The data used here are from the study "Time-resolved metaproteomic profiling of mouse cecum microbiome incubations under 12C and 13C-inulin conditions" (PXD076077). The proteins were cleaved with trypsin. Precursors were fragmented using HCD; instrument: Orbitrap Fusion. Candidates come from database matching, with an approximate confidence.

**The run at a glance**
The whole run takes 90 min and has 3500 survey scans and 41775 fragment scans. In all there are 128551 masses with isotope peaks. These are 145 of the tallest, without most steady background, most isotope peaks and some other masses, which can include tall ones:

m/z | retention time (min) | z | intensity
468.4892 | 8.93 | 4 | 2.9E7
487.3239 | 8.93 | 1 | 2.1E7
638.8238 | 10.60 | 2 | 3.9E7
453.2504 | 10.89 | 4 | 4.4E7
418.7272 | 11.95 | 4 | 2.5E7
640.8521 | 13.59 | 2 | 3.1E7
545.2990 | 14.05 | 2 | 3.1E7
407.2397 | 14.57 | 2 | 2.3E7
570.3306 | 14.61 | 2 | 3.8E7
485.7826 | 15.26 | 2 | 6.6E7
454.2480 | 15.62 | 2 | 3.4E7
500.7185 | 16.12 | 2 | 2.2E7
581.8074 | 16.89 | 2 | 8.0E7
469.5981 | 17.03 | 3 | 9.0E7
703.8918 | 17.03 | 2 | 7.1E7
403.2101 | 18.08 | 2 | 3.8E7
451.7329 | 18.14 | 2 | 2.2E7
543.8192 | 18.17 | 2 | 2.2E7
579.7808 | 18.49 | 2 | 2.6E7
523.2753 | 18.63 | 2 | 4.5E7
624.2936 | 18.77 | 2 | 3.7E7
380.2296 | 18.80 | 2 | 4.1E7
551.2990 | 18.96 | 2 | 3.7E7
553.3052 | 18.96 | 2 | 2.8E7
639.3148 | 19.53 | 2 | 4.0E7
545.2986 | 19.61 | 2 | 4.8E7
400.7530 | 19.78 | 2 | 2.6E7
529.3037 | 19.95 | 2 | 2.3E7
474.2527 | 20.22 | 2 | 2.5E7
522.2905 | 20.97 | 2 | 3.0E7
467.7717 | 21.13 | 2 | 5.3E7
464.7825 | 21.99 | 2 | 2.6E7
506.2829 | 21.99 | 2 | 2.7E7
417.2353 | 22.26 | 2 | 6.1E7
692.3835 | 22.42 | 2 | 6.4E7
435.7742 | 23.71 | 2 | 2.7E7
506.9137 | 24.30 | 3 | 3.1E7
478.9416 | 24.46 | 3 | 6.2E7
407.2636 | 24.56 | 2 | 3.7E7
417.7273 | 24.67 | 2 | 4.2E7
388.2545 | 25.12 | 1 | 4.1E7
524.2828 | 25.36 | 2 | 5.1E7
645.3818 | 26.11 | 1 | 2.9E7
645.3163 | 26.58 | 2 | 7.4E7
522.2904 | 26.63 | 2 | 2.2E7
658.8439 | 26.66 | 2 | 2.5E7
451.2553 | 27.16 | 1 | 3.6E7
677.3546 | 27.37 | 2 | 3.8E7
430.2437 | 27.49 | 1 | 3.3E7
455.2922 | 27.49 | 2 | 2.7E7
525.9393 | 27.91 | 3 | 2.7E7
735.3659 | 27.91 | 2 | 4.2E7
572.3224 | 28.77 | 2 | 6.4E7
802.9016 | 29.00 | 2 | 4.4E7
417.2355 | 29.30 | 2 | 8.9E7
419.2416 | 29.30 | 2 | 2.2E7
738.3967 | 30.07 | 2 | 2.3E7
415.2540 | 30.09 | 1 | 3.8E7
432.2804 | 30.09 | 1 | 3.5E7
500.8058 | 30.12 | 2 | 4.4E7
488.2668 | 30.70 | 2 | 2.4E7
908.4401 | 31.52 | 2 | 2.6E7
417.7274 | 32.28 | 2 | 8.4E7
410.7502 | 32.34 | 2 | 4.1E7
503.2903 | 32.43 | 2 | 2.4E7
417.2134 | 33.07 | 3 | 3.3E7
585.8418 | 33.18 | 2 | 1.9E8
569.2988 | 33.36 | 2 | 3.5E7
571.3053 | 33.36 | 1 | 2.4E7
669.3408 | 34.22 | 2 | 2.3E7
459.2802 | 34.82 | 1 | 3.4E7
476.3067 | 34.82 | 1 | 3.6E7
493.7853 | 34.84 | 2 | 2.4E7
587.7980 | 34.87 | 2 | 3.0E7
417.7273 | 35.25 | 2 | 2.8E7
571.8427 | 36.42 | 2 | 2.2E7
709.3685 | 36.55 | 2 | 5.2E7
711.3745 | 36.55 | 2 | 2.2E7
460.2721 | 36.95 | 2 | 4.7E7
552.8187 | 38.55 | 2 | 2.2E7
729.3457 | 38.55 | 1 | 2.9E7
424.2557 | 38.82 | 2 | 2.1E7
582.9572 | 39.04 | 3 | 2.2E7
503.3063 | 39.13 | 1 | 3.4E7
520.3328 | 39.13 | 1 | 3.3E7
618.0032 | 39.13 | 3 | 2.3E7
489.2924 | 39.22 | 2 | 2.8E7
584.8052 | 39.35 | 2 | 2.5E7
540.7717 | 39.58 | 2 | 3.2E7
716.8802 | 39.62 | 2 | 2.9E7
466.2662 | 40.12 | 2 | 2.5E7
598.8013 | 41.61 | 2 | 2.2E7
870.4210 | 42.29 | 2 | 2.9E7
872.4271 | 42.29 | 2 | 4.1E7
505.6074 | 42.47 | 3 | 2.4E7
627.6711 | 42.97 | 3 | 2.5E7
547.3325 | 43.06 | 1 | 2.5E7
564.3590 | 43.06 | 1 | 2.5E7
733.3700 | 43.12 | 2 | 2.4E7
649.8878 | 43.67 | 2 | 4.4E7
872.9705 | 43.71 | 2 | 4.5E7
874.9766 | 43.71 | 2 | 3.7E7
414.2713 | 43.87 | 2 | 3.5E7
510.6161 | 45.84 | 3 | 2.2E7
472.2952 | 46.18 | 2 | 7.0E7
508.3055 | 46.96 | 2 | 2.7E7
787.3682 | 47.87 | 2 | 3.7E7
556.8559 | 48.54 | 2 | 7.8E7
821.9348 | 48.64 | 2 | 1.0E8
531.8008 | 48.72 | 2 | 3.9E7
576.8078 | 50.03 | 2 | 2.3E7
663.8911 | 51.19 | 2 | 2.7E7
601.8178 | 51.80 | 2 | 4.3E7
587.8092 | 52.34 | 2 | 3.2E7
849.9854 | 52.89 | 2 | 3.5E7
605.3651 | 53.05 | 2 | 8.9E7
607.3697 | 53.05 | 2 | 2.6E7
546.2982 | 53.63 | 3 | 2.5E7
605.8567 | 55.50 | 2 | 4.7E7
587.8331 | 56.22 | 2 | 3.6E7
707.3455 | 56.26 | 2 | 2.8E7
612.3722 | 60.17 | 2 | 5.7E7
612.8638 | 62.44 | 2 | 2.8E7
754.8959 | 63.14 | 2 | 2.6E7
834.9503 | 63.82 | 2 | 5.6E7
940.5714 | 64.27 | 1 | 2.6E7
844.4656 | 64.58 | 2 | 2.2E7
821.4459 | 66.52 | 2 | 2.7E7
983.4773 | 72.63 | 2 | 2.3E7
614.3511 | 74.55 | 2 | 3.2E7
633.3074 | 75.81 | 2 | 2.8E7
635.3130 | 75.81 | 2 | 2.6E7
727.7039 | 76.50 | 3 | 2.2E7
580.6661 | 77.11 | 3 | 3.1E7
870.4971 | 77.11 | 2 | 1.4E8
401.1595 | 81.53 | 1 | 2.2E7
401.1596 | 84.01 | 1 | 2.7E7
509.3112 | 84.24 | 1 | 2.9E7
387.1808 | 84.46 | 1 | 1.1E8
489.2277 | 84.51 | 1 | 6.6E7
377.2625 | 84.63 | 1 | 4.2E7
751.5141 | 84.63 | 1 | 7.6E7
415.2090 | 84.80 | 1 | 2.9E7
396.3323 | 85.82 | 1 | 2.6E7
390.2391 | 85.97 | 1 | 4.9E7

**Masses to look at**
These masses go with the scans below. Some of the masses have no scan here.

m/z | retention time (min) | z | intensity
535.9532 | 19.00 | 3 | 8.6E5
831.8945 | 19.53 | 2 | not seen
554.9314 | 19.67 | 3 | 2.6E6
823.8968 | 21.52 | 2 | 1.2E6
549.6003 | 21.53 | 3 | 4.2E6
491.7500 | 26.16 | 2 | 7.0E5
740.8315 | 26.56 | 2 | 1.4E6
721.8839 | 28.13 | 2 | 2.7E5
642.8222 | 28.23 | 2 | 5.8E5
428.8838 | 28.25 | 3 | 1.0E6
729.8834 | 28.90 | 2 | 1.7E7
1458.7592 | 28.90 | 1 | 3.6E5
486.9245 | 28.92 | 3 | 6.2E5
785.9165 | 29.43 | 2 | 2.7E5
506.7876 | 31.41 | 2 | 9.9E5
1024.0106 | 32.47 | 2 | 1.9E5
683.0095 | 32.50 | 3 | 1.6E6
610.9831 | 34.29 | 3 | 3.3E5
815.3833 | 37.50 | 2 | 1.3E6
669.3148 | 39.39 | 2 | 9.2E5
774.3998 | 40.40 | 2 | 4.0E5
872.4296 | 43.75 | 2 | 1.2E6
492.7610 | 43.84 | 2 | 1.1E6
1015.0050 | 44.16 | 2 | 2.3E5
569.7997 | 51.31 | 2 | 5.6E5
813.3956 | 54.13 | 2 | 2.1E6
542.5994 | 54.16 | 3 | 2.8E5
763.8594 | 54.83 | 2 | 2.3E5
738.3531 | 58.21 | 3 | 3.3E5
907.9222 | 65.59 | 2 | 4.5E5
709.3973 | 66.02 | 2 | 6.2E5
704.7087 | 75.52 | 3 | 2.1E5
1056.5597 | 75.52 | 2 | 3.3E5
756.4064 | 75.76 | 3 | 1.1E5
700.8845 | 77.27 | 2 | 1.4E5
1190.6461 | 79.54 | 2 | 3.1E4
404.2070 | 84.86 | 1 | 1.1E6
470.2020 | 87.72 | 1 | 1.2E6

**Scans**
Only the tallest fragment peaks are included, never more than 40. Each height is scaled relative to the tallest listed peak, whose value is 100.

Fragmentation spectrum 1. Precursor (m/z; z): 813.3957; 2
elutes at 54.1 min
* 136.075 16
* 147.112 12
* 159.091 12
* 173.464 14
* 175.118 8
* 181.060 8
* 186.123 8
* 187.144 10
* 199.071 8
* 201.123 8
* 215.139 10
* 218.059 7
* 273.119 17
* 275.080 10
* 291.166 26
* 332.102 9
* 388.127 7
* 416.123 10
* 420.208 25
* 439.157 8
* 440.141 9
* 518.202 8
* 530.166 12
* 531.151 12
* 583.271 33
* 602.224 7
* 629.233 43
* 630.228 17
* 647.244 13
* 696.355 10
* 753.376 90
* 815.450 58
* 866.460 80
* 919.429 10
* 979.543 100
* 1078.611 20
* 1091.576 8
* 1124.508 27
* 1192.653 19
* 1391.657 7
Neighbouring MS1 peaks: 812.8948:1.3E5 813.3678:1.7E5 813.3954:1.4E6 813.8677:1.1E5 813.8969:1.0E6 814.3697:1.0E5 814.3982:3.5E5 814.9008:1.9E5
Matches:
1) ESGC[Carbamidomethyl]NVIIGLYEGSK (99%)
Fragment matches: 136.075 = imm. Y, 147.112 = y1, 199.071 = b2-H2O, 218.059 = internal GC[Carbamidomethyl], 275.080 = internal C[Carbamidomethyl]N, 291.166 = y3, 332.102 = internal GC[Carbamidomethyl]N, 416.123 = b4-H2O, 420.208 = y4, 530.166 = b5-H2O, 531.151 = b5-NH3, 583.271 = y5, 629.233 = b6-H2O, 647.244 = b6, 696.355 = y6, 753.376 = y7, 866.460 = y8, 979.543 = y9, 1078.611 = y10, 1192.653 = y11

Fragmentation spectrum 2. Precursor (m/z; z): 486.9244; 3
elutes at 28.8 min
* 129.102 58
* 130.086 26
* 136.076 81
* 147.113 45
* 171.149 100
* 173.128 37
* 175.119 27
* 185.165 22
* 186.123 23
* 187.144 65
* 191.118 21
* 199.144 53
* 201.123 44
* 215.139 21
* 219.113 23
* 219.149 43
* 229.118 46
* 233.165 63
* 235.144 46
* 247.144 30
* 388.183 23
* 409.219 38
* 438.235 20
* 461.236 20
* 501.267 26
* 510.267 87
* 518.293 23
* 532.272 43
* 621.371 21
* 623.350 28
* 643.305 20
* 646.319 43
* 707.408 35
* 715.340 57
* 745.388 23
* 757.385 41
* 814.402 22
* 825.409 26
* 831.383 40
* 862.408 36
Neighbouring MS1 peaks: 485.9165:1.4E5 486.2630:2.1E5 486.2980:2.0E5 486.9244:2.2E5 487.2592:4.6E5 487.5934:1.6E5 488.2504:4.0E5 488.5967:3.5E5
Matches:
1) VVVFAEGPQADQAK (90%)
Fragment matches: 129.102 = y1-H2O, 130.086 = y1-NH3, 147.113 = y1, 171.149 = a2, 199.144 = b2, 201.123 = y2-NH3, 461.236 = y4, 532.272 = y5, 643.305 = y6-NH3, 757.385 = y7, 814.402 = y8

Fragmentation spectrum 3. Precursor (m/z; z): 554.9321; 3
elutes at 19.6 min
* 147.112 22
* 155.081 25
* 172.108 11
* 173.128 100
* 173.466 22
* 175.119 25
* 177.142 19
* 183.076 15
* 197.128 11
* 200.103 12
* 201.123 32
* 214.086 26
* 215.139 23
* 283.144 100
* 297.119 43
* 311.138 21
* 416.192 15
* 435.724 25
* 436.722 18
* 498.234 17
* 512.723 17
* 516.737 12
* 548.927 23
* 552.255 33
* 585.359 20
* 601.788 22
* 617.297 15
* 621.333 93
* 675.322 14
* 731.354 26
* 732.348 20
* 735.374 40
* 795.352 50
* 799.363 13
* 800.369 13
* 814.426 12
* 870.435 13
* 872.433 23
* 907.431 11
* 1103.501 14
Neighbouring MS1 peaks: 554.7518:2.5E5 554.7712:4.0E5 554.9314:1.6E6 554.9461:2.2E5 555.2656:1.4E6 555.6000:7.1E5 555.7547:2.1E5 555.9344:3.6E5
Matches:
1) QANFVAC[Carbamidomethyl]HNP[Oxidation]AYVR (70%)
2) another sequence or form (30%)
Fragment matches: 172.108 = a2, 175.119 = y1, 183.076 = b2-NH3, 200.103 = b2, 297.119 = b3-NH3, 436.722 = y7(2+), 512.723 = b9-H2O(2+), 516.737 = y8(2+), 548.927 = precursor-H2O(3+), 552.255 = y9(2+), 601.788 = y10(2+), 621.333 = y5, 675.322 = y11(2+), 732.348 = y12(2+), 735.374 = y6, 872.433 = y7, 1103.501 = y9

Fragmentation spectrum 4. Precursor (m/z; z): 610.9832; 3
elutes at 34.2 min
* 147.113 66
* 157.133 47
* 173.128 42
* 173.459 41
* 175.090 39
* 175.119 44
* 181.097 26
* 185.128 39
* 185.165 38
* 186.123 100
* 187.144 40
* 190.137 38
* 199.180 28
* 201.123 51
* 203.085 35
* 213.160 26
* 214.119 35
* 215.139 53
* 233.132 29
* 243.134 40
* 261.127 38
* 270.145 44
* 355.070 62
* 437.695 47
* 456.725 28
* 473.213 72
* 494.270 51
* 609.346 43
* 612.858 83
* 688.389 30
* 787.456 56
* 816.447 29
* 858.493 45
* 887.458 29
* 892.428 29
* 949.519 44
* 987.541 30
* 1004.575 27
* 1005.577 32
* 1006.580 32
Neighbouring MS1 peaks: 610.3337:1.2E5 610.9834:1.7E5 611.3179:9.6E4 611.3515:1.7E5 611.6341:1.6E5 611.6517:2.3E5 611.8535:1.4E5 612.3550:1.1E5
Matches:
1) DAHEAVHNAVVLEEVAK (90%)
Fragment matches: 147.113 = y1, 201.123 = y2-NH3, 437.695 = b8(2+), 473.213 = b9(2+), 688.389 = y6, 787.456 = y7

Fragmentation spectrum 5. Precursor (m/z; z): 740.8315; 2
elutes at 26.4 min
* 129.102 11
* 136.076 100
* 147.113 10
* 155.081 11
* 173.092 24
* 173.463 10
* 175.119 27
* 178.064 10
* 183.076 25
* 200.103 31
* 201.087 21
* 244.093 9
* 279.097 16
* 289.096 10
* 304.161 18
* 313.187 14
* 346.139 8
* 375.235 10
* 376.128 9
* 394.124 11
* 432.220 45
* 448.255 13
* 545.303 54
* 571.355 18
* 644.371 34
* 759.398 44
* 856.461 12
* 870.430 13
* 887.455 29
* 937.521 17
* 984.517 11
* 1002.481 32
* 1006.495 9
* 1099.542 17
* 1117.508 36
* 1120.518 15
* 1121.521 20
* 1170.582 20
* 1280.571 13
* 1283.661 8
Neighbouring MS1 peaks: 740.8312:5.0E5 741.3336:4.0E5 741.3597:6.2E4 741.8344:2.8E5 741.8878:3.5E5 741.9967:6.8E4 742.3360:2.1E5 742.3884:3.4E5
Matches:
1) EAYDDQDVIQER (99%)
Fragment matches: 136.076 = imm. Y, 173.092 = a2, 175.119 = y1, 183.076 = b2-H2O, 201.087 = b2, 244.093 = internal DQ, 279.097 = internal YD, 304.161 = y2, 346.139 = b3-H2O, 394.124 = internal YDD, 432.220 = y3, 545.303 = y4, 644.371 = y5, 759.398 = y6, 870.430 = y7-NH3, 887.455 = y7, 1002.481 = y8, 1117.508 = y9, 1280.571 = y10

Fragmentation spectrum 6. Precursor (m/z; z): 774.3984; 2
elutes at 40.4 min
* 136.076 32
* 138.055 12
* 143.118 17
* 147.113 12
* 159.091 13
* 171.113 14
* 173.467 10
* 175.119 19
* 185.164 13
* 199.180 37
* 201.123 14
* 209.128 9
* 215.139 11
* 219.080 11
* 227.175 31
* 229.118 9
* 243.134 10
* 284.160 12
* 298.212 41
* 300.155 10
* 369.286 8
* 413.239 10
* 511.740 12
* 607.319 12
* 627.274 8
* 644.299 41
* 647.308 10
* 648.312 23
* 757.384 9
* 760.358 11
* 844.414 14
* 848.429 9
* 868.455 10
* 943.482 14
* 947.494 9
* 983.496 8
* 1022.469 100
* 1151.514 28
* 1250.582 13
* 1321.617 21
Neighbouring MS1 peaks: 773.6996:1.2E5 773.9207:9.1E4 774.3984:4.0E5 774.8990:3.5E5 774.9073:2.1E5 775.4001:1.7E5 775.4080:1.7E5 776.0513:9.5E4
Matches:
1) IIAVEPASC[Carbamidomethyl]PSFTR (90%)
Fragment matches: 143.118 = internal AV-CO, 171.113 = internal AV, 175.119 = y1, 199.180 = a2, 201.123 = internal VE-CO, 227.175 = b2, 229.118 = internal VE, 298.212 = b3, 300.155 = internal AVE, 413.239 = internal IAVE, 511.740 = y9(2+), 607.319 = y5, 1022.469 = y9, 1151.514 = y10, 1250.582 = y11, 1321.617 = y12

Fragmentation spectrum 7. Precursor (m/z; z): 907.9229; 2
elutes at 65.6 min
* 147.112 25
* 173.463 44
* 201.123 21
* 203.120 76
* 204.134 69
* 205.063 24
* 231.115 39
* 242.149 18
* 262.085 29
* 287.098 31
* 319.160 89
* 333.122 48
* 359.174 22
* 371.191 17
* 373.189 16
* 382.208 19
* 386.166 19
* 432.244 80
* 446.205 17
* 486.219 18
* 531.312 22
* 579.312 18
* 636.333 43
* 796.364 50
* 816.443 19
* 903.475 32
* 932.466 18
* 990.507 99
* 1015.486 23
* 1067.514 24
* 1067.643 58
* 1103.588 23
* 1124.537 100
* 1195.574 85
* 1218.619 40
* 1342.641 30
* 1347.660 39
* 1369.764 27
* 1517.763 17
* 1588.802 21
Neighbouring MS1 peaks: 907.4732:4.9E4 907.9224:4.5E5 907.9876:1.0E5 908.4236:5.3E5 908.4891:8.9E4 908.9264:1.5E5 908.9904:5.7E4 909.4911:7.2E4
Matches:
1) VGGGDSFGAGLIYSC[Carbamidomethyl]LQN (60%)
2) another sequence or form (40%)
Fragment matches: 386.166 = b5, 1067.514 = y9, 1195.574 = y11, 1342.641 = y12

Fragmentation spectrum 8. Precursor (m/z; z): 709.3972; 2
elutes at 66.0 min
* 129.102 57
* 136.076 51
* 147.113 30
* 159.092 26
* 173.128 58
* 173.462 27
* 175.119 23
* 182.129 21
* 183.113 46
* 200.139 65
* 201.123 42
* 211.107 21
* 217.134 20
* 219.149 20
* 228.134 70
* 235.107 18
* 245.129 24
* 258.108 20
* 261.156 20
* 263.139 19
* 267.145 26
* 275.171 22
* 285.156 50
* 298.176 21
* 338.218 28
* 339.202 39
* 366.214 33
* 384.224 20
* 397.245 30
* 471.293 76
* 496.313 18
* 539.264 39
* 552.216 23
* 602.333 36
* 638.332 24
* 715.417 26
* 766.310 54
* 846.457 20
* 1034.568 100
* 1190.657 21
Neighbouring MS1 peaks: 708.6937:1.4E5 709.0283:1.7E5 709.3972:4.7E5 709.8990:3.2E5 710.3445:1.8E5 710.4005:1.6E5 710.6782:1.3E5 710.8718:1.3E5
Matches:
1) QVGVPSIVVFMNK (99%)
Fragment matches: 129.102 = y1-H2O, 147.113 = y1, 200.139 = a2, 211.107 = b2-NH3, 228.134 = b2, 261.156 = y2, 267.145 = b3-H2O, 285.156 = b3, 298.176 = internal PSI, 366.214 = b4-H2O, 384.224 = b4, 397.245 = internal VPSI, 496.313 = internal PSIVV, 539.264 = y4, 638.332 = y5, 1034.568 = y9, 1190.657 = y11

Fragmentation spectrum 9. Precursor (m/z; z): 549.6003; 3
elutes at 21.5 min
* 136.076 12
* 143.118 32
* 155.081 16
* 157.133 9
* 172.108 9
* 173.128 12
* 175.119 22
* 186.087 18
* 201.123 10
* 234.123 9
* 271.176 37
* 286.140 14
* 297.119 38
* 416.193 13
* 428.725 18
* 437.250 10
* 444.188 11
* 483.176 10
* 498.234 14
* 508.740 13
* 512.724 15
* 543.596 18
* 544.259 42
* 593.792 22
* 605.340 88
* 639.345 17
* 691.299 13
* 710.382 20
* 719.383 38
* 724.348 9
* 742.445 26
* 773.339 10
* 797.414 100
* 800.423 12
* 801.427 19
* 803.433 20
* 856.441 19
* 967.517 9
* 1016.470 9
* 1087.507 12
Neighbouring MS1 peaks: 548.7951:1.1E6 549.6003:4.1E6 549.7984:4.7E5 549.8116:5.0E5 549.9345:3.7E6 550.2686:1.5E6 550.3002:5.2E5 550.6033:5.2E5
Matches:
1) QANFVAC[Carbamidomethyl]HNPAYVR (99%)
Fragment matches: 136.076 = imm. Y, 172.108 = a2, 175.119 = y1, 297.119 = b3-NH3, 428.725 = y7(2+), 437.250 = y3, 444.188 = b4-NH3, 483.176 = internal AC[Carbamidomethyl]HN, 508.740 = y8(2+), 512.724 = b9-H2O(2+), 543.596 = precursor-H2O(3+), 544.259 = y9(2+), 593.792 = y10(2+), 605.340 = y5, 719.383 = y6, 724.348 = y12(2+), 773.339 = b7-H2O, 856.441 = y7, 1016.470 = y8, 1087.507 = y9
Probably mixed in: GAGISATYTVR, 2+, precursor 548.29. Ions: 186.087 = b3, 639.345 = y5, 710.382 = y6, 797.414 = y7, 967.517 = y9

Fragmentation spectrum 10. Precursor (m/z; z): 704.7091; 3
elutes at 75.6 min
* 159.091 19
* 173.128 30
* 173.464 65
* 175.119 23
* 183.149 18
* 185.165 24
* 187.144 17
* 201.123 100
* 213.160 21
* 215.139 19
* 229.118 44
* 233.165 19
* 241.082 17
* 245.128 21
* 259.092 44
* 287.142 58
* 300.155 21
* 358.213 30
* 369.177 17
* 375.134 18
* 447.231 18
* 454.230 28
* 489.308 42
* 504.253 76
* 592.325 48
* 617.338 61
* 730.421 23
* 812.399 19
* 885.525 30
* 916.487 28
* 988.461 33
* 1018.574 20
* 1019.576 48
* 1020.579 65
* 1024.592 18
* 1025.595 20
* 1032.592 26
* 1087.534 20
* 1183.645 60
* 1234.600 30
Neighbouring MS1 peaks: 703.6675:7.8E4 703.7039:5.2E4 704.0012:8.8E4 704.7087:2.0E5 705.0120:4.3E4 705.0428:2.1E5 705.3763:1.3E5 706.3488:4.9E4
Matches:
1) TVAAVDC[Carbamidomethyl]LVPGIGEIIGGSQR (90%)
Fragment matches: 173.128 = a2, 175.119 = y1, 201.123 = b2, 375.134 = internal VDC[Carbamidomethyl], 447.231 = y4, 454.230 = internal PGIGE, 504.253 = y5, 592.325 = y12(2+), 617.338 = y6, 730.421 = y7, 812.399 = b8-H2O, 916.487 = y9, 1183.645 = y12
Probably mixed in: DLASLC[Carbamidomethyl]DVFVNDAFGTAHR, 3+, precursor 703.33. Ions: 229.118 = b2, 300.155 = b3, 988.461 = y9, 1087.534 = y10, 1234.600 = y11

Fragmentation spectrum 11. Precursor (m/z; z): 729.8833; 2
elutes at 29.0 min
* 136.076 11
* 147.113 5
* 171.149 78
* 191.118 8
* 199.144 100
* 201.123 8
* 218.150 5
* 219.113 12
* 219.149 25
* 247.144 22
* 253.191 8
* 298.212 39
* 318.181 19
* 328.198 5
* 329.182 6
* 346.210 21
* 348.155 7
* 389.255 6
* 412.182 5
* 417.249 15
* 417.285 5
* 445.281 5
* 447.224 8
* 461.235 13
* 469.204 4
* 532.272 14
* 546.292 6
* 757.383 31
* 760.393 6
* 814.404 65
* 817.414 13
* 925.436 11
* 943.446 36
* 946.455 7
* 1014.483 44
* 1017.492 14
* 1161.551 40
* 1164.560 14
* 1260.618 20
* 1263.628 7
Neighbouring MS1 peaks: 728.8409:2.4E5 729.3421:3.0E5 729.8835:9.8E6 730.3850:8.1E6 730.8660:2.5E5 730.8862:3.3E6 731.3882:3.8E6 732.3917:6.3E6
The same neutral mass as scan 2, in a different charge state and at about the same time. Recurring here: scan 2's b2, y1, y4, y5, y7 and y8.
Matches:
1) VVVFAEGPQADQAK (99%)
Fragment matches: 147.113 = y1, 171.149 = a2, 191.118 = internal FA-CO, 199.144 = b2, 201.123 = y2-NH3, 218.150 = y2, 219.113 = internal FA, 219.149 = internal VF-CO, 247.144 = internal VF, 298.212 = b3, 318.181 = internal VFA, 328.198 = y3-H2O, 329.182 = y3-NH3, 346.210 = y3, 348.155 = internal FAE, 412.182 = internal EGPQ, 417.249 = internal VVFA, 417.285 = a4, 445.281 = b4, 447.224 = internal VFAE, 461.235 = y4, 532.272 = y5, 757.383 = y7, 814.404 = y8, 925.436 = y9-H2O, 943.446 = y9, 1014.483 = y10, 1161.551 = y11, 1260.618 = y12

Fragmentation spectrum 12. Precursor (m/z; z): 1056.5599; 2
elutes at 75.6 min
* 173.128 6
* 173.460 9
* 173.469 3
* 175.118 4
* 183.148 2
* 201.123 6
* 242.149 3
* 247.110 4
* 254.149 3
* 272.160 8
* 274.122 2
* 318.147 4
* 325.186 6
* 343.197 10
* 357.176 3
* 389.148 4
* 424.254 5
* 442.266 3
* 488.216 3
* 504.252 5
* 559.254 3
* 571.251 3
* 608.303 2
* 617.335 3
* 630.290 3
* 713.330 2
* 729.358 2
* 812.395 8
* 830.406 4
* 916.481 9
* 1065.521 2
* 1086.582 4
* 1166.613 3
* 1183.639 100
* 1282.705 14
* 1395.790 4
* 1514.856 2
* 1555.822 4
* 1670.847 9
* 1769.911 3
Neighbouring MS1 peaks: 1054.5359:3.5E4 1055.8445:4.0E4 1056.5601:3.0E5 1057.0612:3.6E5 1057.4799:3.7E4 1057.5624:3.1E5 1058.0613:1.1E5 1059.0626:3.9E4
Same neutral mass as scan 10, in a different charge state and at about the same time. Shared peaks include that scan's b2, y1, y5, y6, y9 and y12.
Matches:
1) TVAAVDC[Carbamidomethyl]LVPGIGEIIGGSQR (99%)
Fragment matches: 173.128 = a2, 175.118 = y1, 201.123 = b2, 242.149 = internal VAA, 254.149 = b3-H2O, 272.160 = b3, 274.122 = internal C[Carbamidomethyl]L, 325.186 = b4-H2O, 343.197 = b4, 357.176 = internal AAVD, 389.148 = internal DC[Carbamidomethyl]L, 424.254 = b5-H2O, 442.266 = b5, 488.216 = internal VDC[Carbamidomethyl]L, 504.252 = y5, 617.335 = y6, 812.395 = b8-H2O, 830.406 = b8, 916.481 = y9, 1086.582 = y11, 1166.613 = y12-NH3, 1183.639 = y12, 1282.705 = y13, 1395.790 = y14, 1555.822 = y15, 1670.847 = y16, 1769.911 = y17

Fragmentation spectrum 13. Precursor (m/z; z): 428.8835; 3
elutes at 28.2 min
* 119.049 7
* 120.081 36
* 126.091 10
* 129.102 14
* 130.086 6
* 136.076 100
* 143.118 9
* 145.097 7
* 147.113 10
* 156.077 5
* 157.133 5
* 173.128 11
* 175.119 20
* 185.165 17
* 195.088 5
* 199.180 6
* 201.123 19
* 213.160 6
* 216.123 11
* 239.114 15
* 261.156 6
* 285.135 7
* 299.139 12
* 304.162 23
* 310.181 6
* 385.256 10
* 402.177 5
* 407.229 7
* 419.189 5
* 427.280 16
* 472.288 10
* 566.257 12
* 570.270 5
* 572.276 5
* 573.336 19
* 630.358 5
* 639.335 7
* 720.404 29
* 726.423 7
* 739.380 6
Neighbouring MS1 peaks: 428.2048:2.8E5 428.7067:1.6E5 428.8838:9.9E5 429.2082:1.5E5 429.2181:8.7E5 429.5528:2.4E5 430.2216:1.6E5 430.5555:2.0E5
Matches:
1) YYTHFTSPIR (99%)
Fragment matches: 120.081 = imm. F, 136.076 = imm. Y, 175.119 = y1, 239.114 = internal TH, 285.135 = internal HF, 299.139 = a2, 385.256 = y3, 402.177 = internal YTH, 472.288 = y4, 573.336 = y5, 720.404 = y6

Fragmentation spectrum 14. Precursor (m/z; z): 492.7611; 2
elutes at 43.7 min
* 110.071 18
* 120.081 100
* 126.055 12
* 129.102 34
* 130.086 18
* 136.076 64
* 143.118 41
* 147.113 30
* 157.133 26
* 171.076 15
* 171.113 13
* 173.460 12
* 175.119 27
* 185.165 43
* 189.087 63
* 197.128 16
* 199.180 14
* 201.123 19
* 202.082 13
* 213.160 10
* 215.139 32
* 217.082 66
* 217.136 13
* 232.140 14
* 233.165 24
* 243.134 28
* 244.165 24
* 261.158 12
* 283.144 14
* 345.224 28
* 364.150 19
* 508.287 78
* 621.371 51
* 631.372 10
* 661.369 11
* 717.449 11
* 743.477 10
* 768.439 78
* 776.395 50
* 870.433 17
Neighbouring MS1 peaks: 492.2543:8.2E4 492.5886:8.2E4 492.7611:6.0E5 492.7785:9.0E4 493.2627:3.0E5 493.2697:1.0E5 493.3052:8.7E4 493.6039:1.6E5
Matches:
1) SEFLYLGR (95%)
Fragment matches: 120.081 = imm. F, 136.076 = imm. Y, 143.118 = internal LG-CO, 171.113 = internal LG, 175.119 = y1, 189.087 = a2, 217.082 = b2, 232.140 = y2, 233.165 = internal FL-CO, 261.158 = internal FL, 345.224 = y3, 364.150 = b3, 508.287 = y4, 621.371 = y5, 768.439 = y6

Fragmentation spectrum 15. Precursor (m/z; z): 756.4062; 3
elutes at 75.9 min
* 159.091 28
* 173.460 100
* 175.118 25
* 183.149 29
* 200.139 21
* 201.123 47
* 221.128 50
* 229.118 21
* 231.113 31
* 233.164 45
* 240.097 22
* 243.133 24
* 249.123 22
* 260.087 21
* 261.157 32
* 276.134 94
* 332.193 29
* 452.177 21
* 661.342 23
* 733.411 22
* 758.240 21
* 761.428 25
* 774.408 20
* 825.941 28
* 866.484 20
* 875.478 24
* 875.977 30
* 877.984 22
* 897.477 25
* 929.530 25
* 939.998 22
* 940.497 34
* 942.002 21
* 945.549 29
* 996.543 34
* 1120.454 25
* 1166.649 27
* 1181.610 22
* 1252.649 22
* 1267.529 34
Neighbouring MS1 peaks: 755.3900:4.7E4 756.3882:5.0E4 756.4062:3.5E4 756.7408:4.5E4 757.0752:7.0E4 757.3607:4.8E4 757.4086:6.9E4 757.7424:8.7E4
Matches:
1) GAFIEVADGIQGLVHVSEIANK (90%)
Fragment matches: 261.157 = y2, 276.134 = b3, 332.193 = y3, 825.941 = y16(2+), 875.478 = y17(2+), 875.977 = y17(2+)+i, 897.477 = y8, 939.998 = y18(2+), 940.497 = y18(2+)+i, 996.543 = y9, 1166.649 = y11

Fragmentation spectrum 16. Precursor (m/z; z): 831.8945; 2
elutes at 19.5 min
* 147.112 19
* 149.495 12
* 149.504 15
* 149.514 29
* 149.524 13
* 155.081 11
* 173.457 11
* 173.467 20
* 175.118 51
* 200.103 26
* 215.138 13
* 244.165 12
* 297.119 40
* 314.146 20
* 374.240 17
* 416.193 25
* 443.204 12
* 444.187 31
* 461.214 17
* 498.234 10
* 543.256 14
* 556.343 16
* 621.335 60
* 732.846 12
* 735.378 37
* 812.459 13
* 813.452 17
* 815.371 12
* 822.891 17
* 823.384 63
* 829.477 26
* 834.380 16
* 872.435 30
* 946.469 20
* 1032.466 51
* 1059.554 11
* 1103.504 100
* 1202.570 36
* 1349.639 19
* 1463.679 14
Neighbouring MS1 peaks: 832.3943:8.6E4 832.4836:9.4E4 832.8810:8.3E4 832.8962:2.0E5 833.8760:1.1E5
Against scan 9, this peptide measures about 16.00 Da heavier. Recurring here: that scan's y1. Moved by the same mass: that scan's y5 to 621.335, y6 to 735.378, y7 to 872.435, y8 to 1032.466, y9 to 1103.504.
Matches:
1) QANFVAC[Carbamidomethyl]HNP[Oxidation]AYVR (70%)
2) another sequence or form (30%)
Fragment matches: 175.118 = y1, 200.103 = b2, 297.119 = b3-NH3, 314.146 = b3, 443.204 = b4-H2O, 444.187 = b4-NH3, 461.214 = b4, 543.256 = b5-NH3, 621.335 = y5, 735.378 = y6, 822.891 = precursor-H2O(2+), 823.384 = precursor-NH3(2+), 872.435 = y7, 1032.466 = y8, 1103.504 = y9, 1202.570 = y10, 1349.639 = y11, 1463.679 = y12

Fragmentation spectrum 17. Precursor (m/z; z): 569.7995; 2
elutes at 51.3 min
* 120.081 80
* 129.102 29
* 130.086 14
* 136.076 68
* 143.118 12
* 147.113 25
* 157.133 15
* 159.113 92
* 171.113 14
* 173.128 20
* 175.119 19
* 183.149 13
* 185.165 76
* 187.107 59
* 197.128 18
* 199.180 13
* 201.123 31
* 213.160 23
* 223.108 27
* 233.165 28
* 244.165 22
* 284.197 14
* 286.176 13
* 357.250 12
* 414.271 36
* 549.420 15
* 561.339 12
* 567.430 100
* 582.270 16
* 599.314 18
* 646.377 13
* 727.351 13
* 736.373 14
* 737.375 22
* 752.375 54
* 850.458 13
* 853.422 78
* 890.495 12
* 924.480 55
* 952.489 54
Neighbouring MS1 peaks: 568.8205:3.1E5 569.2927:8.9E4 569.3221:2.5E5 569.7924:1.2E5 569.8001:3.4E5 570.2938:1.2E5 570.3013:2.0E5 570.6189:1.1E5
Matches:
1) SVVTGIEMFR (99%)
Fragment matches: 120.081 = imm. F, 159.113 = a2, 175.119 = y1, 187.107 = b2, 286.176 = b3, 582.270 = y4, 752.375 = y6, 853.422 = y7, 952.489 = y8

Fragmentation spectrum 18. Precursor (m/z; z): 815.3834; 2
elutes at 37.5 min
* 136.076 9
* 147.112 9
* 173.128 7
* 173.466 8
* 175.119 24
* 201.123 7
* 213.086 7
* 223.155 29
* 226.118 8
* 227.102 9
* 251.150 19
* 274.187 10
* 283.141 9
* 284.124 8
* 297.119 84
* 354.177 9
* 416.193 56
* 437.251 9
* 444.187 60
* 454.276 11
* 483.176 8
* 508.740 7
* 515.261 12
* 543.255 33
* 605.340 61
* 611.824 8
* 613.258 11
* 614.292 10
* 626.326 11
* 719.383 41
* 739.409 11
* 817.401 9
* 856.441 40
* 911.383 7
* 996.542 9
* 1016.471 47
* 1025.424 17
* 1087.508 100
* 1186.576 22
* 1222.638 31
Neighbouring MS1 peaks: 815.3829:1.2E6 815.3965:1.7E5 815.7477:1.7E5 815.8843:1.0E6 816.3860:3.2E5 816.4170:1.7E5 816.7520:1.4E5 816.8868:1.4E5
Compared with scan 9, this peptide measures about 17.03 Da lighter. Shared peaks include scan 9's y1, y3, y5, y6, y7, y8, y8(2+) and y9.
Matches:
1) [Gln->pyro-Glu]-QANFVAC[Carbamidomethyl]HNPAYVR (99%)
Fragment matches: 136.076 = imm. Y, 175.119 = y1, 274.187 = y2, 283.141 = internal NPA, 297.119 = b3, 416.193 = a4, 437.251 = y3, 444.187 = b4, 483.176 = internal AC[Carbamidomethyl]HN, 508.740 = y8(2+), 515.261 = a5, 543.255 = b5, 605.340 = y5, 614.292 = b6, 719.383 = y6, 856.441 = y7, 911.383 = b8, 1016.471 = y8, 1025.424 = b9, 1087.508 = y9, 1186.576 = y10

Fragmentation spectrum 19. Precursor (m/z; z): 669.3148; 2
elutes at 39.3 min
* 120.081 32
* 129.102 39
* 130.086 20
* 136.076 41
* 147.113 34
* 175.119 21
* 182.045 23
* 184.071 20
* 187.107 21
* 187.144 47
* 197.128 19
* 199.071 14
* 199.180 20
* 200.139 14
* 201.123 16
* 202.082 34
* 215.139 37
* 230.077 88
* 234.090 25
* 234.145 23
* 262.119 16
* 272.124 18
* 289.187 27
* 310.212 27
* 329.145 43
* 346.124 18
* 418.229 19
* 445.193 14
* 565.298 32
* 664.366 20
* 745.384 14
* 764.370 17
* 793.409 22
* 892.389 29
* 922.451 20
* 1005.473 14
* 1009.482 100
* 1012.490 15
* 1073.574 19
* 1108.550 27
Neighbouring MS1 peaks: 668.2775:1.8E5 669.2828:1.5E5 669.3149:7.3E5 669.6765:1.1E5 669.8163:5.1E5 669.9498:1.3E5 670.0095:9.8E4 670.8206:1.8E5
Matches:
1) NDVSEEVFEAAK (99%)
Fragment matches: 120.081 = imm. F, 129.102 = y1-H2O, 130.086 = y1-NH3, 147.113 = y1, 187.107 = internal VS, 200.139 = y2-H2O, 201.123 = y2-NH3, 202.082 = a2, 230.077 = b2, 272.124 = internal EAA, 289.187 = y3, 329.145 = b3, 346.124 = internal SEE, 418.229 = y4, 445.193 = internal VSEE, 565.298 = y5, 664.366 = y6, 793.409 = y7, 922.451 = y8, 1009.482 = y9, 1108.550 = y10

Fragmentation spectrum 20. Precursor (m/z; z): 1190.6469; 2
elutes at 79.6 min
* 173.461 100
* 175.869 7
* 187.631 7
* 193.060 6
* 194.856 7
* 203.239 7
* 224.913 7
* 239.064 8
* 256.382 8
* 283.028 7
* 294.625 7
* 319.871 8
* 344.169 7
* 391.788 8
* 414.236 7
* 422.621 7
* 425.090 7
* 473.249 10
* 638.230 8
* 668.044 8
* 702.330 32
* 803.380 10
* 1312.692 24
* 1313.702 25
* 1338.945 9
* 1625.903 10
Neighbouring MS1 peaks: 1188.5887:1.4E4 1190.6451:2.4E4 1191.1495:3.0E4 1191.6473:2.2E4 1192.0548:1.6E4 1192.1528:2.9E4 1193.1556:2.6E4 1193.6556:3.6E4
Matches:
1) AVEDNLLLSLPSVILTPEEEAK (60%)
2) another sequence or form (40%)
Fragment matches: 702.330 = y6, 803.380 = y7, 1312.692 = y12, 1313.702 = y12+i, 1625.903 = y15

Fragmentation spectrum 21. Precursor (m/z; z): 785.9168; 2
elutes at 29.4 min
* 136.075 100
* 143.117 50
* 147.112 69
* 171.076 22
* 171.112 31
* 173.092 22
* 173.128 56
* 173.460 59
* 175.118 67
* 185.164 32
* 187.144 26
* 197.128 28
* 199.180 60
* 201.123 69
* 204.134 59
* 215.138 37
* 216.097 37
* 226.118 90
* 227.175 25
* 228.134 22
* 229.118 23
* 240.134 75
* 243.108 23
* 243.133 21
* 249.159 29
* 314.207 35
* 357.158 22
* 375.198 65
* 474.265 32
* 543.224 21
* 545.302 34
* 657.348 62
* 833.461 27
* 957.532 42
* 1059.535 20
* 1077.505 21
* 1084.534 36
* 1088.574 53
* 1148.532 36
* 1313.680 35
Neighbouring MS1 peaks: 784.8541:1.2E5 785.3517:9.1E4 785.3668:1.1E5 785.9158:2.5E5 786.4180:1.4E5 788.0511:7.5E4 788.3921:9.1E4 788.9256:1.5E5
Matches:
1) EKPQMGEIIAVGNGK (99%)
Fragment matches: 147.112 = y1, 204.134 = y2, 228.134 = internal AVG, 240.134 = b2-H2O, 357.158 = internal PQM, 375.198 = y4, 474.265 = y5, 543.224 = internal PQMGE, 545.302 = y6, 657.348 = y13(2+), 957.532 = y10, 1088.574 = y11, 1313.680 = y13

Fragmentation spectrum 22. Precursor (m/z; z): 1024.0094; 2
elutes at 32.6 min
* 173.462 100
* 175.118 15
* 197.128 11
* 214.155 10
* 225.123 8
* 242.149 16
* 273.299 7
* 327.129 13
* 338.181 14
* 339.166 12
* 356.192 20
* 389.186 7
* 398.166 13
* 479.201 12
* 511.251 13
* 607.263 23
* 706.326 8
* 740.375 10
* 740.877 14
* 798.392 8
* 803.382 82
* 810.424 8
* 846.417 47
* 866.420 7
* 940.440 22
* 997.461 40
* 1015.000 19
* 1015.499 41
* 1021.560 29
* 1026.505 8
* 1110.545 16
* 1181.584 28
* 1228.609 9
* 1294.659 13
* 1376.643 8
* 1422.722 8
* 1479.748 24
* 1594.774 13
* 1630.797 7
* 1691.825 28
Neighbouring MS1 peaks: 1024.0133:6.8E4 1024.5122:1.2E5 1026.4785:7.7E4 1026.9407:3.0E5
Matches:
1) QLNPN[Deamidated]GGAIALGHPVGASGC[Carbamidomethyl]R (99%)
Fragment matches: 175.118 = y1, 197.128 = internal PV, 214.155 = a2, 225.123 = b2-NH3, 242.149 = b2, 327.129 = internal NPN[Deamidated], 338.181 = b3-H2O, 339.166 = b3-NH3, 356.192 = b3, 398.166 = internal PN[Deamidated]GGA, 479.201 = y4, 511.251 = internal PN[Deamidated]GGAI, 607.263 = y6, 706.326 = y7, 740.375 = y16(2+), 740.877 = b16-NH3(2+), 803.382 = y8, 846.417 = y18(2+), 940.440 = y9, 997.461 = y10, 1015.000 = precursor-H2O(2+), 1015.499 = precursor-NH3(2+), 1110.545 = y11, 1181.584 = y12, 1294.659 = y13, 1422.722 = y15, 1479.748 = y16, 1594.774 = y17, 1691.825 = y18

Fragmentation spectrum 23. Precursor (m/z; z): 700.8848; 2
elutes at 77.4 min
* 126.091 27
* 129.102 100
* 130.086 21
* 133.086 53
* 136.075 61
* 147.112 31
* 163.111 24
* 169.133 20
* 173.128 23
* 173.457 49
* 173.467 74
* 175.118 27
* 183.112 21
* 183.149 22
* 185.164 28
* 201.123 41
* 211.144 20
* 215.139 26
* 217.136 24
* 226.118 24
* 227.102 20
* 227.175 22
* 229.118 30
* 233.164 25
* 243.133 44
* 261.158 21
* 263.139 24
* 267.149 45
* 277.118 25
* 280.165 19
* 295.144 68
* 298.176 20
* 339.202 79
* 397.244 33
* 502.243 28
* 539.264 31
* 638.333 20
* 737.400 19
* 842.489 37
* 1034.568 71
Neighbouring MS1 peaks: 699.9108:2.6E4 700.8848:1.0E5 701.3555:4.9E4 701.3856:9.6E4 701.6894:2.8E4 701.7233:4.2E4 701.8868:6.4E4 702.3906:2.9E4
Compared with scan 8, this peptide measures about 17.02 Da lighter. Shared peaks include scan 8's y1, y2, y4, y5 and y9.
Matches:
1) [Gln->pyro-Glu]-QVGVPSIVVFMNK (99%)
Fragment matches: 129.102 = y1-H2O, 130.086 = y1-NH3, 147.112 = y1, 183.112 = a2, 261.158 = y2, 539.264 = y4, 638.333 = y5, 737.400 = y6, 1034.568 = y9

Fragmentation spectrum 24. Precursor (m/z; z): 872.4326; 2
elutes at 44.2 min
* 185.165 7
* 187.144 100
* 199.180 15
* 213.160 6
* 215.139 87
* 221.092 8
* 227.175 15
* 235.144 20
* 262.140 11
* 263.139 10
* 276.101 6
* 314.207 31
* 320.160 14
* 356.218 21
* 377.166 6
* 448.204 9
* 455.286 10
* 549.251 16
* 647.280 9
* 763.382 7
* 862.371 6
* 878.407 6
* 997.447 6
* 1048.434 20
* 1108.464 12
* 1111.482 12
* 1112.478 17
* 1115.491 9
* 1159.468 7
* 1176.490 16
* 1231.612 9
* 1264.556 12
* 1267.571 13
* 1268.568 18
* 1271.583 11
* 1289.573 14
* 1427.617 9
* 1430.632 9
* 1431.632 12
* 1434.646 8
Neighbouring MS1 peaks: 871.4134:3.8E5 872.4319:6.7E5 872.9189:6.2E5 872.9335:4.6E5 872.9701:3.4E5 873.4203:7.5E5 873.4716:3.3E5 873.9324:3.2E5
Matches:
1) LIEVIQGENTPDEMR (99%)
Fragment matches: 199.180 = a2, 227.175 = b2, 356.218 = b3, 455.286 = b4, 647.280 = y5, 862.371 = y7, 1048.434 = y9, 1159.468 = y10-NH3, 1176.490 = y10, 1289.573 = y11

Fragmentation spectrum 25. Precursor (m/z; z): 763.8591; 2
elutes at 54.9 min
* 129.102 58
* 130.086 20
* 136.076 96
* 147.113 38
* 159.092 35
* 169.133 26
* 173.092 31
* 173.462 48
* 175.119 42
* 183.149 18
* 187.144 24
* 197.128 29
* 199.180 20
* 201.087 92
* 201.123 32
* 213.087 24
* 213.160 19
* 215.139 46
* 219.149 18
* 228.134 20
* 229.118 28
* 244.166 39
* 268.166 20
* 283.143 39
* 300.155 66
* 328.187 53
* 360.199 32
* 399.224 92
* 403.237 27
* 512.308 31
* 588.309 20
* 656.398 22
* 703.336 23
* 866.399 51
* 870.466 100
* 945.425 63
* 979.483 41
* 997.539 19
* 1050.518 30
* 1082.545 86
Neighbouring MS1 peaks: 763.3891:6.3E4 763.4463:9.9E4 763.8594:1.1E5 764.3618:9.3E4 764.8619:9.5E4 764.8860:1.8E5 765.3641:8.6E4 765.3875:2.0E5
Matches:
1) EAEFALYDIDGQR (99%)
Fragment matches: 136.076 = imm. Y, 173.092 = a2, 175.119 = y1, 201.087 = b2, 360.199 = y3, 588.309 = y5, 703.336 = y6, 866.399 = y7, 979.483 = y8, 1050.518 = y9

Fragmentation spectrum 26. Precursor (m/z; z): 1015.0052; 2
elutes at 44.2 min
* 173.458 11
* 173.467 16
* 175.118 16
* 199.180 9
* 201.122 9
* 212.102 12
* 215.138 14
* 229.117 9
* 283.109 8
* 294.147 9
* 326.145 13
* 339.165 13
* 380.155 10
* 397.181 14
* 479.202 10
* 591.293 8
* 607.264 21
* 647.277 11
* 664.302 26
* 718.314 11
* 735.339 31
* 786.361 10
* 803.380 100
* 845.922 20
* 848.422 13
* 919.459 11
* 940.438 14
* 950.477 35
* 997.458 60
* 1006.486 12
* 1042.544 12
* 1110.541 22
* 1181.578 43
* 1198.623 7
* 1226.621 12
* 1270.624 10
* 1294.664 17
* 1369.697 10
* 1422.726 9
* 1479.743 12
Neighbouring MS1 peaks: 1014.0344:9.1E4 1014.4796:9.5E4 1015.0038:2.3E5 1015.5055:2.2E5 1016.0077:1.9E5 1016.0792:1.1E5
Against scan 22, the neutral mass is about 18.01 Da lighter. The peaks in common include that scan's y4, y6, y8, y9, y10, y11, y12 and y13.
Matches:
1) [Gln->pyro-Glu]-QLNPNGGAIALGHPVGASGC[Carbamidomethyl]R (99%)
Fragment matches: 175.118 = y1, 212.102 = internal NP, 326.145 = internal NPN, 339.165 = b3, 397.181 = internal PNGGA, 479.202 = y4, 591.293 = y12(2+), 607.264 = y6, 647.277 = b7-NH3, 664.302 = b7, 718.314 = b8-NH3, 735.339 = b8, 803.380 = y8, 845.922 = y18(2+), 848.422 = b9, 919.459 = b10, 940.438 = y9, 950.477 = y20-H2O(2+), 997.458 = y10, 1006.486 = precursor-NH3(2+), 1110.541 = y11, 1181.578 = y12, 1198.623 = a13, 1226.621 = b13, 1294.664 = y13

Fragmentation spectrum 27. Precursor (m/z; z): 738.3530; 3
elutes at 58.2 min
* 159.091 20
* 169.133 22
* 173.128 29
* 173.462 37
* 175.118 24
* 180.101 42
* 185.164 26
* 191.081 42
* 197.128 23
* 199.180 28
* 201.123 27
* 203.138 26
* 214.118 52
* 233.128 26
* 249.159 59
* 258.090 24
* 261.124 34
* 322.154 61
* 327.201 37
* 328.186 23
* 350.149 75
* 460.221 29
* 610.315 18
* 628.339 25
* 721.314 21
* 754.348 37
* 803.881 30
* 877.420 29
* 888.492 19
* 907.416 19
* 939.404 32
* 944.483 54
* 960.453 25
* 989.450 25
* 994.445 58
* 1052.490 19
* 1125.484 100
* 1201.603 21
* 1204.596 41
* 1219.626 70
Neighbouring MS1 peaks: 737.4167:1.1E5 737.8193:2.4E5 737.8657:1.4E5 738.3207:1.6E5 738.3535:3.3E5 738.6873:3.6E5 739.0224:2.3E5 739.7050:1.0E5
Matches:
1) VNLIGEHTDYNGGHVFPC[Carbamidomethyl]AL (90%)
Fragment matches: 203.138 = y2, 214.118 = b2, 327.201 = b3, 460.221 = y4, 754.348 = b14(2+), 803.881 = b15(2+), 877.420 = b16(2+)

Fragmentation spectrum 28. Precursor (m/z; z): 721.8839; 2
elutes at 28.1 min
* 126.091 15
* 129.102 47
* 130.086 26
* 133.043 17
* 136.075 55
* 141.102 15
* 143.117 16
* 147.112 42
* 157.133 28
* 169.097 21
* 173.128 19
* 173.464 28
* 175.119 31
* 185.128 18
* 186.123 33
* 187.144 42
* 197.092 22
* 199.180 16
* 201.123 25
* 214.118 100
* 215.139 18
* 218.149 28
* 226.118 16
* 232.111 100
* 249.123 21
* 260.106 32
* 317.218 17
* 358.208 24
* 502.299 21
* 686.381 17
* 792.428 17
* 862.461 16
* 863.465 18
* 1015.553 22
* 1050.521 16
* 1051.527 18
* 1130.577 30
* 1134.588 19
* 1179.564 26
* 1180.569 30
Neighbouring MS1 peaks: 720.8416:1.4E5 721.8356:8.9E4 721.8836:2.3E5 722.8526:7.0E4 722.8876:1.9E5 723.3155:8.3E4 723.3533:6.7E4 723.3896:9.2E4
Matches:
1) VNVDGTQNIANVAK (99%)
Fragment matches: 129.102 = y1-H2O, 130.086 = y1-NH3, 147.112 = y1, 186.123 = a2, 197.092 = b2-NH3, 201.123 = y2-NH3, 214.118 = b2, 218.149 = y2, 317.218 = y3, 502.299 = y5, 1015.553 = y10, 1130.577 = y11

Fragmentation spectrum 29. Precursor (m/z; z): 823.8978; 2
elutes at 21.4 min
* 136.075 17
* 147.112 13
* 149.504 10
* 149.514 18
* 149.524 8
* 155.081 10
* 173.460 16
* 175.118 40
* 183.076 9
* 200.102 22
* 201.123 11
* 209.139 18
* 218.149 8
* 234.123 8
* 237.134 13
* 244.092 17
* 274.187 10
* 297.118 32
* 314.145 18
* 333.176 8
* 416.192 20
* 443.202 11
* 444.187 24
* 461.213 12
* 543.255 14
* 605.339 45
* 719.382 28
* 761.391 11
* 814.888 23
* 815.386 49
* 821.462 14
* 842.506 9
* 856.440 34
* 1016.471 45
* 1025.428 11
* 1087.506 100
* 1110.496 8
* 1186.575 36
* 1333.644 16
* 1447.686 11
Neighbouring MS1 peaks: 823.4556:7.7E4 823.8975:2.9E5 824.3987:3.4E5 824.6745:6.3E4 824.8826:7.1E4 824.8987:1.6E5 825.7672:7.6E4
Same neutral mass as scan 9, in a different charge state and at about the same time. Recurring here: scan 9's y1, y5, y6, y7, y8 and y9.
Matches:
1) QANFVAC[Carbamidomethyl]HNPAYVR (99%)
Fragment matches: 136.075 = imm. Y, 175.118 = y1, 183.076 = b2-NH3, 200.102 = b2, 274.187 = y2, 297.118 = b3-NH3, 314.145 = b3, 443.202 = b4-H2O, 444.187 = b4-NH3, 461.213 = b4, 543.255 = b5-NH3, 605.339 = y5, 719.382 = y6, 814.888 = precursor-H2O(2+), 815.386 = precursor-NH3(2+), 856.440 = y7, 1016.471 = y8, 1025.428 = b9-NH3, 1087.506 = y9, 1186.575 = y10, 1333.644 = y11, 1447.686 = y12

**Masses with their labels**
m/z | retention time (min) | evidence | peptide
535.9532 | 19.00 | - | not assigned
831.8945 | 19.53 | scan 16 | QANFVAC[Carbamidomethyl]HNP[Oxidation]AYVR (uncertain)
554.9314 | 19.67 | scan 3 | QANFVAC[Carbamidomethyl]HNP[Oxidation]AYVR (uncertain)
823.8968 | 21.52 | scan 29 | QANFVAC[Carbamidomethyl]HNPAYVR
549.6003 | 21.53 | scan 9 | QANFVAC[Carbamidomethyl]HNPAYVR
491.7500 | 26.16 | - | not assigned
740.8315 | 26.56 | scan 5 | EAYDDQDVIQER
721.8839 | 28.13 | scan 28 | VNVDGTQNIANVAK
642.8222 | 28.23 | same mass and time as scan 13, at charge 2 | YYTHFTSPIR
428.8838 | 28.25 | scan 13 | YYTHFTSPIR
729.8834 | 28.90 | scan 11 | VVVFAEGPQADQAK
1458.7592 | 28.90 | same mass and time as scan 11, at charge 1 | VVVFAEGPQADQAK
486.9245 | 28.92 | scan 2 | VVVFAEGPQADQAK
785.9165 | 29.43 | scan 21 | EKPQMGEIIAVGNGK
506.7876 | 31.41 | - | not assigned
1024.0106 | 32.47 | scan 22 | QLNPN[Deamidated]GGAIALGHPVGASGC[Carbamidomethyl]R
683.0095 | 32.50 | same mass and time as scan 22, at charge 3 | QLNPN[Deamidated]GGAIALGHPVGASGC[Carbamidomethyl]R
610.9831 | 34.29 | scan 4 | DAHEAVHNAVVLEEVAK
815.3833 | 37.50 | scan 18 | [Gln->pyro-Glu]-QANFVAC[Carbamidomethyl]HNPAYVR
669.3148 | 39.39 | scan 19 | NDVSEEVFEAAK
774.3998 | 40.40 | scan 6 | IIAVEPASC[Carbamidomethyl]PSFTR
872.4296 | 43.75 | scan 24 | LIEVIQGENTPDEMR
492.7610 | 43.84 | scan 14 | SEFLYLGR
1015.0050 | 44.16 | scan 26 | [Gln->pyro-Glu]-QLNPNGGAIALGHPVGASGC[Carbamidomethyl]R
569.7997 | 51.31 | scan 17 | SVVTGIEMFR
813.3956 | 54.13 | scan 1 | ESGC[Carbamidomethyl]NVIIGLYEGSK
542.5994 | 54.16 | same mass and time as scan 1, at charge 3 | ESGC[Carbamidomethyl]NVIIGLYEGSK
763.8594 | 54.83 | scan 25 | EAEFALYDIDGQR
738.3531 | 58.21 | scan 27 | VNLIGEHTDYNGGHVFPC[Carbamidomethyl]AL
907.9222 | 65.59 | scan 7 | VGGGDSFGAGLIYSC[Carbamidomethyl]LQN (uncertain)
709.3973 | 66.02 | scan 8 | QVGVPSIVVFMNK
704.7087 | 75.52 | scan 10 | TVAAVDC[Carbamidomethyl]LVPGIGEIIGGSQR
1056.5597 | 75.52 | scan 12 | TVAAVDC[Carbamidomethyl]LVPGIGEIIGGSQR
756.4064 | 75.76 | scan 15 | GAFIEVADGIQGLVHVSEIANK
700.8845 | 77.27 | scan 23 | [Gln->pyro-Glu]-QVGVPSIVVFMNK
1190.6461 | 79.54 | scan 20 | AVEDNLLLSLPSVILTPEEEAK (uncertain)
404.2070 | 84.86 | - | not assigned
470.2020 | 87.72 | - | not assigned